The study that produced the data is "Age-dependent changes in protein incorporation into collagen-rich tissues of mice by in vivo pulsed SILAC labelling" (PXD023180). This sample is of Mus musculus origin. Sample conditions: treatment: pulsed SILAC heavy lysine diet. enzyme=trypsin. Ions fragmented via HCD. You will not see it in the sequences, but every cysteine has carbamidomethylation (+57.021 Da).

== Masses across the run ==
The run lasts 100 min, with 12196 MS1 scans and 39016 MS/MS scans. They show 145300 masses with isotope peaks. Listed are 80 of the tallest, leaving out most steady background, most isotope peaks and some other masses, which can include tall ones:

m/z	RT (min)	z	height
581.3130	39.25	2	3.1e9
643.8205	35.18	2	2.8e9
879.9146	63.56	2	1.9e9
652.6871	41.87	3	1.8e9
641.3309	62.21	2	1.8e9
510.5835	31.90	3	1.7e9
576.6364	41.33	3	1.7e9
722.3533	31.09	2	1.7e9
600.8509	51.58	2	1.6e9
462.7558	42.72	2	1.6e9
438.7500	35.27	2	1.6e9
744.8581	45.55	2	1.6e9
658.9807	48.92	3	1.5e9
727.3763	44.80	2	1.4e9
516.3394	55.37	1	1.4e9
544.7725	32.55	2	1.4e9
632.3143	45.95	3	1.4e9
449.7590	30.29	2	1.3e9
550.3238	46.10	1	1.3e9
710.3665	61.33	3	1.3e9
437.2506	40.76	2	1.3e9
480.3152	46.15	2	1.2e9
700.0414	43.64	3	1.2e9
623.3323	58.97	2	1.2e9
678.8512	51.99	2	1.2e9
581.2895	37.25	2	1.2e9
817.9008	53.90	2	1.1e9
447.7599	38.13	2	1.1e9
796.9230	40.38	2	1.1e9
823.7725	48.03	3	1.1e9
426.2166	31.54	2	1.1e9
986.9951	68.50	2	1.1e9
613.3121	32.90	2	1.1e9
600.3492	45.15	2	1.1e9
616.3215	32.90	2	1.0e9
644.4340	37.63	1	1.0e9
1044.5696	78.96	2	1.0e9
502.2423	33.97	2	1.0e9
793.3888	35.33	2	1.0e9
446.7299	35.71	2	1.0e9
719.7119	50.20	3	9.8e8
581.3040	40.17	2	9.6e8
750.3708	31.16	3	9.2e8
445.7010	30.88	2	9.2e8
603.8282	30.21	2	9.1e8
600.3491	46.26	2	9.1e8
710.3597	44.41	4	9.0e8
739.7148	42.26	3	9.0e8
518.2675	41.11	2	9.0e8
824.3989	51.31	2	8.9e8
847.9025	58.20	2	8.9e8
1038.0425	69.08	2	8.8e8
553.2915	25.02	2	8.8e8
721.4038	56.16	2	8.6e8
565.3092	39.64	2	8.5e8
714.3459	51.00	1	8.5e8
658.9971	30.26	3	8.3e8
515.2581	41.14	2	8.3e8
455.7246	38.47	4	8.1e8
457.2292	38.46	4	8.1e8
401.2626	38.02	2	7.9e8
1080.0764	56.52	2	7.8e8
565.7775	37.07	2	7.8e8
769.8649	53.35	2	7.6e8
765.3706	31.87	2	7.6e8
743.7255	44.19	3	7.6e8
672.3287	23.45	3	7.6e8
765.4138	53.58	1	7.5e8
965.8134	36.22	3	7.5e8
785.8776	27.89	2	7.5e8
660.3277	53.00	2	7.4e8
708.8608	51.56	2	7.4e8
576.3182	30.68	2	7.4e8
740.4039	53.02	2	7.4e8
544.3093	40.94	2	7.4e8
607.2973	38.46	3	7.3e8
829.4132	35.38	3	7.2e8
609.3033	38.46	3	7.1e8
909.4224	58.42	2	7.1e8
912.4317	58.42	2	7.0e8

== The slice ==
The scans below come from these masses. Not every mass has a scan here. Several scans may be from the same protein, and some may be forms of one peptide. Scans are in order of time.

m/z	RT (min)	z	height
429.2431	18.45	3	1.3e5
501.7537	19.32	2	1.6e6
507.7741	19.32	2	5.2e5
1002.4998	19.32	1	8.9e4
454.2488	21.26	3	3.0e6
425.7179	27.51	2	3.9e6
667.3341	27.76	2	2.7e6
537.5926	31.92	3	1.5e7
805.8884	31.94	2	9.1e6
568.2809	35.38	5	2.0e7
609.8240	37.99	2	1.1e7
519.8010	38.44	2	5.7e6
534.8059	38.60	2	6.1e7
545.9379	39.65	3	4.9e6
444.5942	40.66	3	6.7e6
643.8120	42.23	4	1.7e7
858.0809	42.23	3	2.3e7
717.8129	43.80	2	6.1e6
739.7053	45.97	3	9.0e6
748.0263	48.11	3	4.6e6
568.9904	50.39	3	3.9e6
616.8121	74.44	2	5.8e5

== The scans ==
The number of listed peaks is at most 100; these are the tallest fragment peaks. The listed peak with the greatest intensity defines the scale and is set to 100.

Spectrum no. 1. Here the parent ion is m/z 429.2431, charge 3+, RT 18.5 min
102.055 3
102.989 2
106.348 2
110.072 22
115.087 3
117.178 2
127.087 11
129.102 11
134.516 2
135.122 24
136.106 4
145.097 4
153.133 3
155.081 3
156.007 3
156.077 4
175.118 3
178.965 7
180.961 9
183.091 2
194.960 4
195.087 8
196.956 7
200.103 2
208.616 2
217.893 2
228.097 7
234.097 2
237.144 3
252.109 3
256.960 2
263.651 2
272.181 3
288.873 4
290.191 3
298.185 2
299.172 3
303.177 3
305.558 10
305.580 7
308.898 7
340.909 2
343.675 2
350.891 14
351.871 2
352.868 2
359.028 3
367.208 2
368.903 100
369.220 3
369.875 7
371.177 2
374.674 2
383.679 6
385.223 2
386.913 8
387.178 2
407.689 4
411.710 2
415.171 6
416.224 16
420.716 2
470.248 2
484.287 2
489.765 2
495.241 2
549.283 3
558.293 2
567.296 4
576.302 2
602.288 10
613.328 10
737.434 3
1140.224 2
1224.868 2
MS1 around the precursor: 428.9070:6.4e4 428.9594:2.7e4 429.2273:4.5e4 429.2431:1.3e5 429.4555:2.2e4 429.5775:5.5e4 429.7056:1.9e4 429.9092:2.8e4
Putative peptide: HGGYK(+6)PTDK(+6)HK(+6), 75%
Protein: Creatine kinase M-type (Ckm, P07310), if the peptide is right
Annotation:
y1-H2O 135.122
H immonium 110.072
b2 195.087
b4 415.171
b10++ 567.296
y1-NH3 136.106
y6 737.434
b3 252.109
y1 153.133
y6++ 369.220
y2-H2O 272.181
b5 549.283
y2 290.191
a4 387.178
b3-H2O 234.097
b9-H2O++ 489.765
b10-H2O++ 558.293

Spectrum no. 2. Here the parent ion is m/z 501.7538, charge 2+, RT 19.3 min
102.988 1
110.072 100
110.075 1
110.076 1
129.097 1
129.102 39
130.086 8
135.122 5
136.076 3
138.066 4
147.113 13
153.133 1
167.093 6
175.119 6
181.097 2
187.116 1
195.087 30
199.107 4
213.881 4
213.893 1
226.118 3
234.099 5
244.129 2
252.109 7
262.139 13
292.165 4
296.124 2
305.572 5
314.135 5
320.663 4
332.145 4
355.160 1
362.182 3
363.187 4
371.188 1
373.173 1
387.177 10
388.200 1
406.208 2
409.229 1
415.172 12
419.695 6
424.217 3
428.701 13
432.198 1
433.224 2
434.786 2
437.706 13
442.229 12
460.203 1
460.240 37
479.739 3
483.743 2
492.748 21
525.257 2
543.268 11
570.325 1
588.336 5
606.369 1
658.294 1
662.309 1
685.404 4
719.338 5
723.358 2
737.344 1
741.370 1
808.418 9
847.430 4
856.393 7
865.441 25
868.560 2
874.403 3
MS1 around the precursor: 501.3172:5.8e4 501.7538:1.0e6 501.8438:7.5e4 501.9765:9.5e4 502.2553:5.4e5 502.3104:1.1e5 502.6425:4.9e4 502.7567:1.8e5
Putative peptide: HGGYKPTDK, 99%
Protein: Creatine kinase M-type (Ckm, P07310)
Annotation:
H immonium 110.072
y1-H2O 129.102
y4 460.240
b2 195.087
y8 865.441
precursor-H2O++ 492.748
b8++ 428.701
y2 262.139
y1 147.113
y4-H2O 442.229
b4 415.172
b5 543.268
a4 387.177
y7 808.418
y1-NH3 130.086
b3 252.109
b8 856.393
b8-H2O++ 419.695
a2 167.093
int(PTD) 314.135
b3-H2O 234.099
y5 588.336
y3 363.187
y8-H2O 847.430
int(YK) 292.165
b6++ 320.663
int(PT) 199.107
b7-H2O++ 362.182
Y immonium 136.076
y8-H2O++ 424.217
y2-H2O 244.129
b7-H2O 723.358
y8++ 433.224
int(PTD-H2O) 296.124
int(PT-H2O) 181.097
b5-H2O 525.257
int(GGYK) 406.208
b7++ 371.188
y5-H2O 570.325
b7 741.370

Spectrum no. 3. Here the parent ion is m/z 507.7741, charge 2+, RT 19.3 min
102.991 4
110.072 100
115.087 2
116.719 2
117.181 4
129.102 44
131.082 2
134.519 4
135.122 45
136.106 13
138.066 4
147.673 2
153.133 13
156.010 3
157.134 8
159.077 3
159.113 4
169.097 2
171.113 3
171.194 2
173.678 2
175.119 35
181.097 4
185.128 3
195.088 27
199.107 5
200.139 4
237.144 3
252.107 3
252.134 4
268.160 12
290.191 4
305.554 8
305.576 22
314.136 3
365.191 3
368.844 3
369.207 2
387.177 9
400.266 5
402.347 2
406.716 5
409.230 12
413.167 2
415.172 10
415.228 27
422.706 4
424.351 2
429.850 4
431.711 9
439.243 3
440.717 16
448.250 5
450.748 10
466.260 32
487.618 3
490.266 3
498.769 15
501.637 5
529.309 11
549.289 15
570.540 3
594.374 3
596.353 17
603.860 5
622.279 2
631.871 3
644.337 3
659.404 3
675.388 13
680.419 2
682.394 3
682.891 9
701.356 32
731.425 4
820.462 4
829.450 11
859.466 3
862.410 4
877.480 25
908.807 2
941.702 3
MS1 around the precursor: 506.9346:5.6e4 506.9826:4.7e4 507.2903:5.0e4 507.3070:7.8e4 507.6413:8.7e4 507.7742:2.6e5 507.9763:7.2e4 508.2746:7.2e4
Compared with scan 2, this peptide measures about 12.04 Da heavier. Shared peaks include scan 2's b2, b3 and b4. Shifted by that mass, divided by the ion's charge: scan 2's y7 to 820.462, y8 to 877.480, y8++ to 439.243.
Putative peptide: HGGYK(+6)PTDK(+6), 99%
Protein: Creatine kinase M-type (Ckm, P07310)
Annotation:
H immonium 110.072
y1-H2O 135.122
y4 466.260
b2 195.088
y8 877.480
precursor-H2O++ 498.769
b5 549.289
y1-NH3 136.106
y1 153.133
y2 268.160
b4 415.172
a4 387.177
b8++ 431.711
y4-H2O 448.250
b8 862.410
y7 820.462
b8-H2O++ 422.706
int(PTD) 314.136
y8-H2O 859.466
y8++ 439.243
b3 252.107
b7-H2O++ 365.191
y3 369.207

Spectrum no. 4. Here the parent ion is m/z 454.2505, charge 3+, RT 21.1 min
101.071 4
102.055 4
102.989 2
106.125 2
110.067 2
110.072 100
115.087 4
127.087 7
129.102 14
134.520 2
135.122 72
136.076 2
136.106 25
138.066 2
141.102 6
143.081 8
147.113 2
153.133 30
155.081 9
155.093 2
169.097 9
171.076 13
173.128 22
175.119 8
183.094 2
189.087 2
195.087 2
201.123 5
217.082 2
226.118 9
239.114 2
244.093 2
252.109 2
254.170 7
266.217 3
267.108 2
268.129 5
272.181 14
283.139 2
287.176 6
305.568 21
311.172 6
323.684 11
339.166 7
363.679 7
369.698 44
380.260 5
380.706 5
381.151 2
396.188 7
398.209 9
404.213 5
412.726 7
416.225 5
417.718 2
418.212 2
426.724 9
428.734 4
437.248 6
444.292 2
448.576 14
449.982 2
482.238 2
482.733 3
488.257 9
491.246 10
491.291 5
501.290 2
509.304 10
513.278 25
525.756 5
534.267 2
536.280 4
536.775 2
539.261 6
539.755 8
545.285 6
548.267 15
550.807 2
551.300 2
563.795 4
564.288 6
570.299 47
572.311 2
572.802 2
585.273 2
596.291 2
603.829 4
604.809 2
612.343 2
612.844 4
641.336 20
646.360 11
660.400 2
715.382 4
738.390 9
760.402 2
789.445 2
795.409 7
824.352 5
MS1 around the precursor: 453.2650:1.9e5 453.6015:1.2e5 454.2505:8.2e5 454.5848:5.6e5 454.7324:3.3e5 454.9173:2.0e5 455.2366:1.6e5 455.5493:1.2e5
Putative peptide: HK(+6)TDLNHENLK(+6), 99%
Protein: Creatine kinase M-type (Ckm, P07310)
Annotation:
H immonium 110.072
y1-H2O 135.122
y1 153.133
y1-NH3 136.106
b9++ 548.267
b2 272.181
precursor-NH3+++ 448.576
y5++ 323.684
y5 646.360
y4 509.304
b8++ 491.246
b7++ 426.724
b4 488.257
b9-NH3++ 539.755
b2-H2O 254.170
y9++ 545.285
b9-H2O++ 539.261
y7++ 437.248
y3 380.260
y6++ 380.706
y4-H2O 491.291
y7-NH3++ 428.734
y10-NH3++ 603.829
E immonium 102.055
b6 715.382
y9-H2O++ 536.280
y2 266.217
b8-NH3++ 482.733
int(NHE) 381.151
y6 760.402
b7-H2O++ 417.718
b10++ 604.809
y10++ 612.343
b10-NH3++ 596.291
y9-NH3++ 536.775
b8-H2O++ 482.238
b7-NH3++ 418.212

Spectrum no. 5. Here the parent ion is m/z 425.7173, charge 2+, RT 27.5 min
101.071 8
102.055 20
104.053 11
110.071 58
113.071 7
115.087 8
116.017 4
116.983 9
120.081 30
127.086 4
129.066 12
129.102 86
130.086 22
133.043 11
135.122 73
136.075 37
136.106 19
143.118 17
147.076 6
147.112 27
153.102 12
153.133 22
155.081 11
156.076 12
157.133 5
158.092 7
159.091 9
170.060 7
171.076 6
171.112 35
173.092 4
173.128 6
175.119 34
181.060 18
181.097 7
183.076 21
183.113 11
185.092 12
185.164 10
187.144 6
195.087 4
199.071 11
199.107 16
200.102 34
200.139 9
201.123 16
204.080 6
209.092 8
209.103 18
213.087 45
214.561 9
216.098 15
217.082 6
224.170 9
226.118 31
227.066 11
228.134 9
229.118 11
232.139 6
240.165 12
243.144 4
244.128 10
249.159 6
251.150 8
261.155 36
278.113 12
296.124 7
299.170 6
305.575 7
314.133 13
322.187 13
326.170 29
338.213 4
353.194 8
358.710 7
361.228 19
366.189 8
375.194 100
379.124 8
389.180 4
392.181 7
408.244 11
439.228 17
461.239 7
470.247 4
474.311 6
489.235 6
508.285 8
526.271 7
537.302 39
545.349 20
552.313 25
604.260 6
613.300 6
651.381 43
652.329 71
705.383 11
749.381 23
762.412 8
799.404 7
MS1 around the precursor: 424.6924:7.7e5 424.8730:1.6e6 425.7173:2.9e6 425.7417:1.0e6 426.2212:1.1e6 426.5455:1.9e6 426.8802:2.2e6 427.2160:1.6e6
Putative peptide: TPDLYNK, 98%
Protein: Creatine kinase M-type (Ckm, P07310)
Annotation:
y6++ 375.194
y1-H2O 129.102
y5 652.329
y4 537.302
Y immonium 136.075
y2 261.155
a2 171.112
int(PDL) 326.170
y1 147.112
y6 749.381
y1-NH3 130.086
b2 199.107
b3 314.133
y2-NH3 244.128
y6-H2O++ 366.189
b3-H2O 296.124
b2-H2O 181.097
int(DLY) 392.181
int(PDLY) 489.235
y2-H2O 243.144

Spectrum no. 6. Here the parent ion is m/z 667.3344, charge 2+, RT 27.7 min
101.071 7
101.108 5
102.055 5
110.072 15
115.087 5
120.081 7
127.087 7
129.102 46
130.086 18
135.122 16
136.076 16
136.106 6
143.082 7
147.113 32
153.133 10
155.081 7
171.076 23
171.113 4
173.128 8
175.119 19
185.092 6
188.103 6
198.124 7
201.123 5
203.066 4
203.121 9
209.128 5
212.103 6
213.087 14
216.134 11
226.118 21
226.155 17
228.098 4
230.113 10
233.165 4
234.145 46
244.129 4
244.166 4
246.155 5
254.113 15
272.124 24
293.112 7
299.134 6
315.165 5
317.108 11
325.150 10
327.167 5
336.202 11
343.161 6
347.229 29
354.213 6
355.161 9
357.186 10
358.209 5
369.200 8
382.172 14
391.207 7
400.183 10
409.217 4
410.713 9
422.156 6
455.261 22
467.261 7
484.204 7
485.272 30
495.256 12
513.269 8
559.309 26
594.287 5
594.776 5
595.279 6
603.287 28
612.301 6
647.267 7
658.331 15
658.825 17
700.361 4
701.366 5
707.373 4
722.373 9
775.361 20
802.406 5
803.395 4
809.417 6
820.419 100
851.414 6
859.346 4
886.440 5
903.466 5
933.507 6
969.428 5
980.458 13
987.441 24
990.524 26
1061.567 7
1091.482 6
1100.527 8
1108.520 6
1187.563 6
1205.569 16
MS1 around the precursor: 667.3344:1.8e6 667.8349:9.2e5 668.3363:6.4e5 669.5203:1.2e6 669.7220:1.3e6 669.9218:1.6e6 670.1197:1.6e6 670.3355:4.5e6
Putative peptide: KPQEEYPDLSK, 99%
Protein: Creatine kinase M-type (Ckm, P07310)
Annotation:
y1-H2O 129.102
y2 234.145
y1 147.113
y3 347.229
y10++ 603.287
y5 559.309
b8 987.441
b6 775.361
y1-NH3 130.086
b2 226.155
precursor-NH3++ 658.825
Y immonium 136.076
y10 1205.569
precursor-H2O++ 658.331
y8 980.458
b3-H2O 336.202
y2-H2O 216.134
y6 722.373
int(PQE) 355.161
b9 1100.527
Q immonium 101.071
int(PQEE) 484.204
int(PQEEY) 647.267
y7 851.414
int(EEY) 422.156
y9-NH3 1091.482
b5 612.301
b10 1187.563
b3 354.213
y10-NH3++ 13C 595.279
y9 1108.520
y10-NH3++ 594.776
E immonium 102.055
b8-H2O 969.428
b2-NH3 209.128
b10++ 594.287
a1 101.108

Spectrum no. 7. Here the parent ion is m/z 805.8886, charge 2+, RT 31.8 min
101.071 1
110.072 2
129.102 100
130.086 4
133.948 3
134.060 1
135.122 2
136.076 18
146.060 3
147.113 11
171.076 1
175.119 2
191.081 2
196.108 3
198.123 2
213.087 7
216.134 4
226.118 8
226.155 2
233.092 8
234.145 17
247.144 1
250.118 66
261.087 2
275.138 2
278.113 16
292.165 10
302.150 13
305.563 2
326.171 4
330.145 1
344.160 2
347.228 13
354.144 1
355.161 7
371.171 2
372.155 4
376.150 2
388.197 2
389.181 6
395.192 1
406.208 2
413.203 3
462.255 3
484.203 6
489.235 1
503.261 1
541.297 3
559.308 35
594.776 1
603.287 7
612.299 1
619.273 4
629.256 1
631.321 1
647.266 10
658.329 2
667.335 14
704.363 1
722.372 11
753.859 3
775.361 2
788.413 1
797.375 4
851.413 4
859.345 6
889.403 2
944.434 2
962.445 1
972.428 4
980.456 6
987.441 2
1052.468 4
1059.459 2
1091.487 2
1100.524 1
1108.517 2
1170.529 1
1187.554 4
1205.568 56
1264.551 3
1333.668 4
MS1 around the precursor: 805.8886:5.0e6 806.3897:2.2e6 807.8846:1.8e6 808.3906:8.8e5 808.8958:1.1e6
Compared with scan 6, the neutral mass is about 277.11 Da heavier. Recurring here: that scan's y3, y5, y6, y7, y8, y9, y10 and y10++. Moved by the same mass: scan 6's b2 to 503.261 (b4 here), b3 to 631.321 (b5 here), b5 to 889.403 (b7 here), b6 to 1052.468 (b8 here), b8 to 1264.551 (b10 here).
Putative peptide: NYKPQEEYPDLSK, 99%
Protein: Creatine kinase M-type (Ckm, P07310)
Annotation:
y1-H2O 129.102
a2 250.118
y10 1205.568
y5 559.308
Y immonium 136.076
y2 234.145
b2 278.113
y11++ 667.335
y3 347.228
y1 147.113
y6 722.372
int(YK) 292.165
int(PQEEY) 647.266
int(PQ) 226.118
y10++ 603.287
int(PD) 213.087
int(PQE) 355.161
int(PQEE) 484.203
b3-NH3 389.181
y8 980.456
y2-H2O 216.134
y1-NH3 130.086
b8 1052.468
y7 851.413
int(PDL) 326.171
precursor-NH3++ 797.375
y10-H2O 1187.554
y11 1333.668
y5-H2O 541.297
int(PDLS) 413.203
b10 1264.551
y4 462.255
y9 1108.517
b2-NH3 261.087
b7 889.403
y9-NH3 1091.487
b3 406.208
int(YPD) 376.150
b3-H2O 388.197
int(KP) 226.155
y11-H2O++ 658.329
int(PQ-CO) 198.123
y6-H2O 704.363
Q immonium 101.071
y8-H2O 962.445
int(YPDL) 489.235
y10-NH3++ 594.776
b4 503.261
b5 631.321

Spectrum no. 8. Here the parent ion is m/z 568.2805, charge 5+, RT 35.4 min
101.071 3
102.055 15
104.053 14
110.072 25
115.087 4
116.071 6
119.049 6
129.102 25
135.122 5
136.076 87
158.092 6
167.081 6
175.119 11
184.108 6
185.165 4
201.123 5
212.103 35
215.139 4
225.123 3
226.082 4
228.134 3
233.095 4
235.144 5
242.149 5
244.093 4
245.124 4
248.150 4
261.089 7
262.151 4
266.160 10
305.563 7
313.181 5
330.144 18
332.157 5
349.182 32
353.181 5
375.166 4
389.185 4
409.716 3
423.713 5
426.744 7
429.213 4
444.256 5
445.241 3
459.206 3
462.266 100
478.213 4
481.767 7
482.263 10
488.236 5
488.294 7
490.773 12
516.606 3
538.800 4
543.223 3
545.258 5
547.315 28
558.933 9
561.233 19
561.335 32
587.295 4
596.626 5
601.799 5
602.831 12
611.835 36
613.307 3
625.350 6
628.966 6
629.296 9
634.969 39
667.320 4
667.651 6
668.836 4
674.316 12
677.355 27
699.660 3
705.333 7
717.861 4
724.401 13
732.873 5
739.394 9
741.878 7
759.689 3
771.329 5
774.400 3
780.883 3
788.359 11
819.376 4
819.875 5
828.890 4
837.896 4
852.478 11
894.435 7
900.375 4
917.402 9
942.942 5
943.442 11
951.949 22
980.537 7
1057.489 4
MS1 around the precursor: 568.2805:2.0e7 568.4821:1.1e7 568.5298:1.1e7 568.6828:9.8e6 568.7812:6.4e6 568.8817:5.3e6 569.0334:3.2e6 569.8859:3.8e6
Putative peptide: HKTDLNHENLKGGDDLDPNYVLSSR, 98%
Protein: Creatine kinase M-type (Ckm, P07310)
Annotation:
y4 462.266
Y immonium 136.076
b17+++ 634.969
int(PN) 212.103
y5 561.335
y3 349.182
H immonium 110.072
b17++ 951.949
E immonium 102.055
y6 724.401
b17-NH3++ 943.442
y1 175.119
b2 266.160
b15+++ 558.933
b19+++ 705.333
b16++ 894.435
y1-NH3 158.092
b18+++ 13C 667.651
b3++ 184.108
b9++ 545.258
b8++ 488.236
b7++ 423.713
int(LS) 201.123
y4-H2O 444.256
b16+++ 596.626
b17-H2O++ 942.942
y3-NH3 332.157
b10++ 601.799
b15++ 837.896
b2-H2O 248.150
y2-NH3 245.124
b19++ 1057.489
b18+++ 667.320
y2 262.151
int(EN) 244.093
int(PNY) 375.166
int(EN-H2O) 226.082
b15-H2O++ 828.890
b20+++ 759.689
y4-NH3 445.241
int(LN) 228.134

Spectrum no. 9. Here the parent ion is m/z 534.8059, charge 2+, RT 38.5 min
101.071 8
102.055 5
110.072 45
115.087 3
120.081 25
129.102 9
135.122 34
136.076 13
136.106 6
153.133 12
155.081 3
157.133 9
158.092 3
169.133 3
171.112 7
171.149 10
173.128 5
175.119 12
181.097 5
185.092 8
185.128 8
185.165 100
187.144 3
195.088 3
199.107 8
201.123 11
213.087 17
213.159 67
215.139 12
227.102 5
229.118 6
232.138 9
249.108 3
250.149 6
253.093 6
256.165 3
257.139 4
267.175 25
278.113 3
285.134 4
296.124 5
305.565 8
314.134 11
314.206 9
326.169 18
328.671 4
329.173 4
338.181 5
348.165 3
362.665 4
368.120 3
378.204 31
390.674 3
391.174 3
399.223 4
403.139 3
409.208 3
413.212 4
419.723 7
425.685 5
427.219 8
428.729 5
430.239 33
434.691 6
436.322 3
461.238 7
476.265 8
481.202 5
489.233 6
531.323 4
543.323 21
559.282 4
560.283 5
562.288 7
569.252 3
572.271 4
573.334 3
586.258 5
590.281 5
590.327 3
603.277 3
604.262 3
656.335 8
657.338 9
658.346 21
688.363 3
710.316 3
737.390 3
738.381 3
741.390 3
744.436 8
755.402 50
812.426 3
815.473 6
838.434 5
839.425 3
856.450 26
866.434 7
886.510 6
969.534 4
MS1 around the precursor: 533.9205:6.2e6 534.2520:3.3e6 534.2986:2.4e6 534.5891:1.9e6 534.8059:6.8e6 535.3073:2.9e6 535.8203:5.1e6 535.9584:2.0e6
Putative peptide: VLTPDLYNK(+6), 99%
Protein: Creatine kinase M-type (Ckm, P07310)
Annotation:
a2 185.165
b2 213.159
y6 755.402
y1-H2O 135.122
y3 430.239
y6++ 378.204
y7 856.450
y2 267.175
y4 543.323
y5 658.346
int(PDL) 326.169
int(PD) 213.087
Y immonium 136.076
y1 153.133
int(LT) 215.139
int(DL-CO) 201.123
int(TPD) 314.134
b3 314.206
y8-H2O++ 476.265
int(PD-CO) 185.092
int(LTPD) 427.219
int(TP) 199.107
y7-H2O++ 419.723
int(TP-CO) 171.112
int(PDLY) 489.233
y2-NH3 250.149
int(DL) 229.118
y1-NH3 136.106
y7++ 428.729
int(TPD-H2O) 296.124
y7-H2O 838.434
int(TP-H2O) 181.097
y8 969.534
y3-NH3 413.212
int(PDLYN) 603.277
y6-NH3 738.381
int(YN) 278.113
y6-H2O 737.390
y7-NH3 839.425
int(LT-CO) 187.144

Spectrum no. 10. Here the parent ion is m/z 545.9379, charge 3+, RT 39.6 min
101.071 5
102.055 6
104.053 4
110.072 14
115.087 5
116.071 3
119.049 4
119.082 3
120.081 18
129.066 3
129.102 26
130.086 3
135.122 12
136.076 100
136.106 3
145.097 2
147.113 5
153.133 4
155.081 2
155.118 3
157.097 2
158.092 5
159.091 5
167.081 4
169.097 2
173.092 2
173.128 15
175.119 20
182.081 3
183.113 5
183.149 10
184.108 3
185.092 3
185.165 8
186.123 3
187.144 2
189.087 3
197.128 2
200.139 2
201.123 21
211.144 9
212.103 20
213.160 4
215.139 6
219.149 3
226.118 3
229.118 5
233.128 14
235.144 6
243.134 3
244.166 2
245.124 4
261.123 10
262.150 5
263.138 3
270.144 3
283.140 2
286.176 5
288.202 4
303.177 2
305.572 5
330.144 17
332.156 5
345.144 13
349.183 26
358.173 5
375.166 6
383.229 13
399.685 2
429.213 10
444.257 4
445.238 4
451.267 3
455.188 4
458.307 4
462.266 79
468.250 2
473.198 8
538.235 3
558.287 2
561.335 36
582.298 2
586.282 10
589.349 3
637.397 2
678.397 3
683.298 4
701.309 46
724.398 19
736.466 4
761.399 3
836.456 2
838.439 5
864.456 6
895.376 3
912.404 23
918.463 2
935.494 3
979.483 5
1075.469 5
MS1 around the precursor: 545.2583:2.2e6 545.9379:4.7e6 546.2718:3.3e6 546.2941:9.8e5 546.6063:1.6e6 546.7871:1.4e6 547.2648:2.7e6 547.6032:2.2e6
Against scan 8, this peptide measures about 1201.57 Da lighter. The peaks in common include scan 8's y1, y2, y3, y4, y5 and y6.
Putative peptide: KGGDDLDPNYVLSSR, 99%
Protein: Creatine kinase M-type (Ckm, P07310)
Annotation:
Y immonium 136.076
y4 462.266
b7 701.309
y5 561.335
y3 349.183
b9 912.404
int(LS) 201.123
int(PN) 212.103
y1 175.119
y6 724.398
int(LS-CO) 173.128
b6 586.282
b5 473.198
int(VL-CO) 185.165
int(PNY) 375.166
int(YV-CO) 235.144
b10 1075.469
y1-NH3 158.092
y7 838.439
y2 262.150
y3-NH3 332.156
int(DL) 229.118
b4 358.173
int(LS-H2O) 183.113
b7-H2O 683.298
y2-NH3 245.124
int(VL) 213.160
b5-H2O 455.188
y4-H2O 444.257
y4-NH3 445.238
int(YV) 263.138
b3-NH3 226.118
int(PN-CO) 184.108
b10++ 538.235
b2 186.123
y8 935.494
b9-NH3 895.376
y8++ 468.250
y8-NH3 918.463
a6 558.287
b2-NH3 169.097
b8++ 399.685

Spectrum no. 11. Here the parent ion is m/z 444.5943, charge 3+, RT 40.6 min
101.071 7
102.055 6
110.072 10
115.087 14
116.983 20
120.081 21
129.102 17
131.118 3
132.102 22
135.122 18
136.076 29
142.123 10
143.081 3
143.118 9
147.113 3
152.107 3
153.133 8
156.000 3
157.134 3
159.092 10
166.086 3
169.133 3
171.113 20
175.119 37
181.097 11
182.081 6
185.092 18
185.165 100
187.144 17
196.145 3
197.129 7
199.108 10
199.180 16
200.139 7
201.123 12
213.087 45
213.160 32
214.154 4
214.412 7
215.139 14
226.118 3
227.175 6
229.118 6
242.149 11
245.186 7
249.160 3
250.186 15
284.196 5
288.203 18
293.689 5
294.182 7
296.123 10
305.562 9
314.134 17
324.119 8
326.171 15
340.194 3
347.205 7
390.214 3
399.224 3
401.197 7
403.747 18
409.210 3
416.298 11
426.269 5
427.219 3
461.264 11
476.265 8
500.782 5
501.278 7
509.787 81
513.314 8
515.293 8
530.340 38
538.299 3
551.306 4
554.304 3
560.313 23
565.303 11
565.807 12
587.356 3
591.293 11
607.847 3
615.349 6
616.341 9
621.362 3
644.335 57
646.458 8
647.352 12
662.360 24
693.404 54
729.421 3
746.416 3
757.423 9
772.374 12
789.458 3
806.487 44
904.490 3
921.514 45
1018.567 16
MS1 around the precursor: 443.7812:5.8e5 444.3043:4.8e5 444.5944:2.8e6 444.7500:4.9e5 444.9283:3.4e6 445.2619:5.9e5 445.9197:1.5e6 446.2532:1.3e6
Compared with scan 9, the neutral mass is about 263.16 Da heavier. Shared peaks include scan 9's b2. Moved by the same mass: scan 9's y1 to 416.298 (y3 here), y2 to 530.340 (y4 here), y3 to 693.404 (y5 here), y4 to 806.487 (y6 here), y5 to 921.514 (y7 here).
Putative peptide: VLTPDLYNKLR, 99%
Protein: Creatine kinase M-type (Ckm, P07310)
Annotation:
a2 185.165
y8++ 509.787
y5 693.404
int(PD) 213.087
y7 921.514
y6 806.487
y4 530.340
y1 175.119
b2 213.160
Y immonium 136.076
y9++ 560.313
int(TP-CO) 171.113
y6++ 403.747
y2 288.203
int(PD-CO) 185.092
int(TPD) 314.134
int(LT-CO) 187.144
y8 1018.567
int(PDL) 326.171
int(LT) 215.139
int(DL-CO) 201.123
int(TP-H2O) 181.097
y7++ 461.264
y3 416.298
int(TP) 199.108
int(TPD-H2O) 296.123
y4-NH3 513.314
y5++ 347.205
y3-NH3++ 200.139
int(LT-H2O) 197.129
y8-NH3++ 501.278
int(DL) 229.118
y8-H2O++ 500.782
y9-H2O++ 551.306
y7-NH3 904.490
y10-H2O++ 607.847
y8+++ 340.194
y6-NH3 789.458
int(LTPD) 427.219
b6-H2O 621.362

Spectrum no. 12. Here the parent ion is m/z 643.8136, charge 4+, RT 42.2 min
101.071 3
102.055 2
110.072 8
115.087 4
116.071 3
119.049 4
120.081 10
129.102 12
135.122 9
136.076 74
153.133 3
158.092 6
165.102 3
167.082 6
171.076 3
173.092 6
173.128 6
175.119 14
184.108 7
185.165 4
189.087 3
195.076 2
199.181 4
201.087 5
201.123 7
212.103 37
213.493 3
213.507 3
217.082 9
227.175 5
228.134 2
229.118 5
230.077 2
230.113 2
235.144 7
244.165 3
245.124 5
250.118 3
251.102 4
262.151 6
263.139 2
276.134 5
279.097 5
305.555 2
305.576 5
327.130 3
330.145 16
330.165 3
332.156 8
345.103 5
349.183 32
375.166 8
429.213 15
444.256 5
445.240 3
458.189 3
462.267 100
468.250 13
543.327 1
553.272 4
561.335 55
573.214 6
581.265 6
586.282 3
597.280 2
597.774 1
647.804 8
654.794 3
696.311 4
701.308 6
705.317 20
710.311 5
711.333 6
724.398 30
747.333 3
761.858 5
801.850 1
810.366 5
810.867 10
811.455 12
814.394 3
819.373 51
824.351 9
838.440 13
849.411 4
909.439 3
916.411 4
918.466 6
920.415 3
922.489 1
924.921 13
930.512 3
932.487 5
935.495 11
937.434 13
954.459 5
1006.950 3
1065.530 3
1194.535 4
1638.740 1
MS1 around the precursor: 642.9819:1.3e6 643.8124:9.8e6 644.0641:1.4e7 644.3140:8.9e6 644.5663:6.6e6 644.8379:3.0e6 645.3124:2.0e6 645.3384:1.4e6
Against scan 8, this peptide measures about 265.14 Da lighter. The peaks in common include that scan's y1, y2, y3, y4, y5 and y6. Moved by the same mass, divided by the ion's charge: that scan's b15++ to 705.317 (b13++ here), b16++ to 761.858 (b14++ here), b17++ to 819.373 (b15++ here), b19++ to 924.921 (b17++ here).
Putative peptide: TDLNHENLKGGDDLDPNYVLSSR, 99%
Protein: Creatine kinase M-type (Ckm, P07310)
Annotation:
y4 462.267
Y immonium 136.076
y5 561.335
b15++ 819.373
int(PN) 212.103
y3 349.183
y6 724.398
b13++ 705.317
y1 175.119
y8++ 468.250
b17++ 924.921
b8 937.434
y7 838.440
y8 935.495
b15-NH3++ 810.867
b2 217.082
b7 824.351
H immonium 110.072
b12++ 647.804
int(PNY) 375.166
y3-NH3 332.156
int(YV-CO) 235.144
int(PN-CO) 184.108
int(LS) 201.123
y2 262.151
int(LS-CO) 173.128
y8-NH3 918.466
y1-NH3 158.092
b5 581.265
b14++ 761.858
b6 710.311
b15-H2O++ 810.366
y4-H2O 444.256
y2-NH3 245.124
int(GGDD) 345.103
int(DL) 229.118
b13-H2O++ 696.311
b17-NH3++ 916.411
b10-NH3++ 553.272
a2 189.087
b9 1065.530
a8 909.439
y4-NH3 445.240
b3 330.165
int(DPN) 327.130
b8-NH3 920.415
int(GGD) 230.077
E immonium 102.055
int(LN) 228.134
int(YV) 263.139
y5-H2O 543.327

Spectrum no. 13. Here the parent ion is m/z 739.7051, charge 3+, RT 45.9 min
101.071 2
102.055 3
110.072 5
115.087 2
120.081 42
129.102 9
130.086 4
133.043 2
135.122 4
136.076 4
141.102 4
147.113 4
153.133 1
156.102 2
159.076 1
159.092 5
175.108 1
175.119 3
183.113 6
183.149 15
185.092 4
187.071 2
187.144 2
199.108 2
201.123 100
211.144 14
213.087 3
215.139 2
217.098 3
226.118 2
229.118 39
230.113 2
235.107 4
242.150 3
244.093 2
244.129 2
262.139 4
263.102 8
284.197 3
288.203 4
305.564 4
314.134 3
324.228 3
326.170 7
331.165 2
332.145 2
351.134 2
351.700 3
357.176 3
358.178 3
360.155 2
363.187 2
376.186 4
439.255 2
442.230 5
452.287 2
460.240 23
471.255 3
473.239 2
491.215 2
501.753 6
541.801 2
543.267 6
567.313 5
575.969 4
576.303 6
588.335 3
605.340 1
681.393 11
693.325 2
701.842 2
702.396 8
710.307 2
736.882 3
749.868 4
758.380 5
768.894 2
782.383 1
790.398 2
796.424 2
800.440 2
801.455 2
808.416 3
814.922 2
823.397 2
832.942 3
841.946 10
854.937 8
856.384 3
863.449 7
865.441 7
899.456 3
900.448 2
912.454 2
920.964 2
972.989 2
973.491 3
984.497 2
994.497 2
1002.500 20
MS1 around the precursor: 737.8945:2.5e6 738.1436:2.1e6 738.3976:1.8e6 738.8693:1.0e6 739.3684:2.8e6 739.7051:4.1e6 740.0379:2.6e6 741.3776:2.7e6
Putative peptide: DLFDPIIQ(deam)DRHGGYKPTDK via the M+1 peak, 90%
Protein: Creatine kinase M-type (Ckm, P07310)
Annotation:
a2 201.123
F immonium 120.081
b2 229.118
y4 460.240
y9 1002.500
int(PI-CO) 183.149
int(PI) 211.144
y1-H2O 129.102
int(FD) 263.102
y15-NH3++ 854.937
y15++ 863.449
int(DPI) 326.170
y8 865.441
y9++ 501.753
H immonium 110.072
y13++ 758.380
y4-H2O 442.230
b3 376.186
y2 262.139
int(FD-CO) 235.107
y1-NH3 130.086
Y immonium 136.076
y1 147.113
int(DP-CO) 185.092
y13-NH3++ 749.868
y5 588.335
b3-H2O 358.178
int(DP) 213.087
int(PII) 324.228
int(PTD) 314.134
y7 808.416
int(DPII) 439.255
y12-NH3++ 693.325
b4 491.215
int(FDP) 360.155
y9-H2O 984.497
y14++ 814.922
b7-H2O 796.424
y16++ 920.964
y12++ 701.842
y16-NH3++ 912.454
int(PT) 199.108
y3 363.187
int(LFDP) 473.239
y2-H2O 244.129
y17++ 994.497

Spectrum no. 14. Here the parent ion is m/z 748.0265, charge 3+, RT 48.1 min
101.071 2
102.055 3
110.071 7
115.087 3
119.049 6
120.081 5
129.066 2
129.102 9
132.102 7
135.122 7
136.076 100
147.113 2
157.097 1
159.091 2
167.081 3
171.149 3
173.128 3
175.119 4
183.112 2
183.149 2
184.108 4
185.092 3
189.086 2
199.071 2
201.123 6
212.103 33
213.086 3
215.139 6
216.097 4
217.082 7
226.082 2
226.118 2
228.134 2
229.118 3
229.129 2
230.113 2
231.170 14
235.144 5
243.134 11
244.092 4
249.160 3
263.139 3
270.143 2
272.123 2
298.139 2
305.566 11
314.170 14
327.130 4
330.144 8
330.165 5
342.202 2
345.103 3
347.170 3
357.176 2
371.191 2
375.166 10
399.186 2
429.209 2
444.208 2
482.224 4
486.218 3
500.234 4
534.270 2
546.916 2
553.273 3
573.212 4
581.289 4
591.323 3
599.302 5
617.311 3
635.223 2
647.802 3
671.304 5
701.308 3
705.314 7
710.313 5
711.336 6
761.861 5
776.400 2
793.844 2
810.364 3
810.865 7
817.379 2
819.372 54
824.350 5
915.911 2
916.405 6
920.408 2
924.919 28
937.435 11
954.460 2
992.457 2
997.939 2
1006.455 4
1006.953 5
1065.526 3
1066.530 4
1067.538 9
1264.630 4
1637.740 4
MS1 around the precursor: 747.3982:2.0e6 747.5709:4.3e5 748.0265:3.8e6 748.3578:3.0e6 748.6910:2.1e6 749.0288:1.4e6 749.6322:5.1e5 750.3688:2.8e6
Against scan 12, the neutral mass is about 330.17 Da lighter. Recurring here: that scan's b7, b8, b9, b12++, b13++, b14++, b15++ and b17++. Moved by the same mass: scan 12's y4 to 132.102 (y1 here), y5 to 231.170 (y2 here).
Putative peptide: TDLNHENLKGGDDLDPNYVL, 99%
Protein: Creatine kinase M-type (Ckm, P07310)
Annotation:
Y immonium 136.076
b15++ 819.372
int(PN) 212.103
b17++ 924.919
y2 231.170
b8 937.435
int(PNY) 375.166
b15-NH3++ 810.865
y1 132.102
H immonium 110.071
b13++ 705.314
b2 217.082
b17-NH3++ 916.405
int(DL-CO) 201.123
b18++ 13C 1006.953
b14++ 761.861
b3 330.165
b6 710.313
b7 824.350
int(YV-CO) 235.144
b11-H2O++ 581.289
int(PN-CO) 184.108
int(DPN) 327.130
b15 1637.740
b18++ 1006.455
int(EN) 244.092
int(EN-CO) 216.097
int(DL) 229.118
int(YV) 263.139
int(DP-CO) 185.092
int(GGDD) 345.103
b12++ 647.802
b9 1065.526
int(DP) 213.086
b15-H2O++ 810.364
E immonium 102.055
int(ENL) 357.176
b18-NH3++ 997.939
int(EN-H2O) 226.082
b4 444.208
a2 189.086
int(LN) 228.134
b8-NH3 920.408
b17-H2O++ 915.911
b2-H2O 199.071

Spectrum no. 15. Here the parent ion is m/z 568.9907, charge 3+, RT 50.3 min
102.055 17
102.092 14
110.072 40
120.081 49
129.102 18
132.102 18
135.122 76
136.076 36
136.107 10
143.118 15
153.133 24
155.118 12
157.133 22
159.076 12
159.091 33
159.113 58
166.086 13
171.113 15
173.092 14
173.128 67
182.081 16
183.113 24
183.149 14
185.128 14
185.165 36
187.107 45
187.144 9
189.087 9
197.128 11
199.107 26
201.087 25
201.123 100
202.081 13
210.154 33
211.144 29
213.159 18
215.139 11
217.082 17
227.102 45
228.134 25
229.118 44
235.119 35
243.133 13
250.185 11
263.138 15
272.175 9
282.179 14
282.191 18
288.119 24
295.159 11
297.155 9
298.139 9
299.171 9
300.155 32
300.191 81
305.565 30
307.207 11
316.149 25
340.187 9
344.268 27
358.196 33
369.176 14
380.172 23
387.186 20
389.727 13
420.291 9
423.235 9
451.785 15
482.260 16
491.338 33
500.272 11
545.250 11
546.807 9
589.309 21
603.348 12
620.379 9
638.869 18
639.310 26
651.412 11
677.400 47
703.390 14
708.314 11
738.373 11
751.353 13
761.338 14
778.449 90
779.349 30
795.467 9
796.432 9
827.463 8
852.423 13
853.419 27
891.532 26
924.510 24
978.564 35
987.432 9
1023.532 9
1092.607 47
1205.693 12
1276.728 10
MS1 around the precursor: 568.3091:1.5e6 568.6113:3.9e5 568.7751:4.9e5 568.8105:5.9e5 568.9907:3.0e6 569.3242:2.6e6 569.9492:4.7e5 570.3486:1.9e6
Putative peptide: LSVEALNSLTGEFK(+6)GK(+6), 99%
Protein: Creatine kinase M-type (Ckm, P07310)
Annotation:
b2 201.123
y7 778.449
b3 300.191
y1-H2O 135.122
a2 173.128
F immonium 120.081
y6 677.400
y10 1092.607
y9 978.564
y4 491.338
y2 210.154
int(VEA) 300.155
y3 344.268
y8 891.532
int(SVE) 316.149
int(TGE) 288.119
y1 153.133
b2-H2O 183.113
int(SVEA) 387.186
y12++ 638.869
E immonium 102.055
b5-H2O 482.260
b3-H2O 282.179
y13++ 703.390
y7++ 389.727
y11++ 603.348
y11 1205.693
b5 500.272
y12 1276.728
y1-NH3 136.107
y10++ 546.807
int(ALN) 299.171
y15++ 796.432
int(SVE-H2O) 298.139
y5 620.379

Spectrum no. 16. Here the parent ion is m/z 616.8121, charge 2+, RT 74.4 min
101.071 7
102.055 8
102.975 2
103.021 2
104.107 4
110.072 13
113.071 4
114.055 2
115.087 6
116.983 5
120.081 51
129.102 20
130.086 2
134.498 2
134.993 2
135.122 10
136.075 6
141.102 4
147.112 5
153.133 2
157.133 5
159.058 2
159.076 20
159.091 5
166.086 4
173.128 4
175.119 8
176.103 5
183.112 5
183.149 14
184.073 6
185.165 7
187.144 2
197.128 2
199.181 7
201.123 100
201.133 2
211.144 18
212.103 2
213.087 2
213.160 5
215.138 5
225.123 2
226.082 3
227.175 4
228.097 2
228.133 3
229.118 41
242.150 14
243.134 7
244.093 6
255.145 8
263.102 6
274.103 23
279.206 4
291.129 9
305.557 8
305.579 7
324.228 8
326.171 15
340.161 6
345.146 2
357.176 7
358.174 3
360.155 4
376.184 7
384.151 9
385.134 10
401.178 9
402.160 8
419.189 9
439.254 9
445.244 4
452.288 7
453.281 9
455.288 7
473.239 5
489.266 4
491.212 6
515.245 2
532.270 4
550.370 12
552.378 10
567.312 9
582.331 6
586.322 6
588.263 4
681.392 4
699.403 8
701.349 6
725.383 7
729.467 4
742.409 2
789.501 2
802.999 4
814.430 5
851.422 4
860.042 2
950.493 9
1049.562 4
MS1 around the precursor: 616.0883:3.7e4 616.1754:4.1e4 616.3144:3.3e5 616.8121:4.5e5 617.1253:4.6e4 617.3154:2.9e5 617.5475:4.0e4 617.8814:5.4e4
Putative peptide: DLFDPIIQDR(cit), 90%
Protein: Creatine kinase M-type (Ckm, P07310)
Annotation:
a2 201.123
F immonium 120.081
b2 229.118
y2-NH3 274.103
y1-NH3 159.076
int(PI) 211.144
int(DPI) 326.171
int(PI-CO) 183.149
int(IQ) 242.150
y2 291.129
int(DPII) 439.254
y3 419.189
y3-H2O 401.178
int(PIIQD) 567.312
int(PII) 324.228
y3-NH3 402.160
int(II-CO) 199.181
b3 376.184
int(IQD) 357.176
Q immonium 101.071
int(PIIQ) 452.288
y6-NH3 725.383
int(QD) 244.093
int(FD) 263.102
b4 491.212
b6 701.349
int(LFDP) 473.239
y1 176.103
b7 814.430
y4 532.270
int(FDP) 360.155
b5 588.263
int(II) 227.175
b3-H2O 358.174
y6 742.409
y4-NH3 515.245
int(DP) 213.087

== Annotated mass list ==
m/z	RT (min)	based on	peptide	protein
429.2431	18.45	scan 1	HGGYK(+6)PTDK(+6)HK(+6) (uncertain)	Ckm, if the peptide is right
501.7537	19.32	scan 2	HGGYKPTDK	Ckm
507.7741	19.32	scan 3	HGGYK(+6)PTDK(+6)	Ckm
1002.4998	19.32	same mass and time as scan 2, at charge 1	HGGYKPTDK	Ckm
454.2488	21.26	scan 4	HK(+6)TDLNHENLK(+6)	Ckm
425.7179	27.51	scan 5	TPDLYNK	Ckm
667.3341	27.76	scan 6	KPQEEYPDLSK	Ckm
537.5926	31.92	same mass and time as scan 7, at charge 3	NYKPQEEYPDLSK	Ckm
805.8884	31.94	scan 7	NYKPQEEYPDLSK	Ckm
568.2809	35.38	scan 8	HKTDLNHENLKGGDDLDPNYVLSSR	Ckm
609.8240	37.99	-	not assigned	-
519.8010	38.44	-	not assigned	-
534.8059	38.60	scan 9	VLTPDLYNK(+6)	Ckm
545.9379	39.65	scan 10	KGGDDLDPNYVLSSR	Ckm
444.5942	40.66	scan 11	VLTPDLYNKLR	Ckm
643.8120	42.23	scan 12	TDLNHENLKGGDDLDPNYVLSSR	Ckm
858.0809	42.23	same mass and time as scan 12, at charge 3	TDLNHENLKGGDDLDPNYVLSSR	Ckm
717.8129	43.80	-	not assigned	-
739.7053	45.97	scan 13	DLFDPIIQ(deam)DRHGGYKPTDK via the M+1 peak	Ckm
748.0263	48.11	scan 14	TDLNHENLKGGDDLDPNYVL	Ckm
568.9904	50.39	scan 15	LSVEALNSLTGEFK(+6)GK(+6)	Ckm
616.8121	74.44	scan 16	DLFDPIIQDR(cit)	Ckm

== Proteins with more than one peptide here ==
- Scans 2, 3, 4, 5, 6, 7, 8, 9, 10, 11, 12, 13, 14, 15 and 16: 14 peptides of Creatine kinase M-type (Ckm, P07310). These scans cover residues 13-25, 33-43, 87-130 and 157-172 of its 381 residues. Scan 1 may belong here too.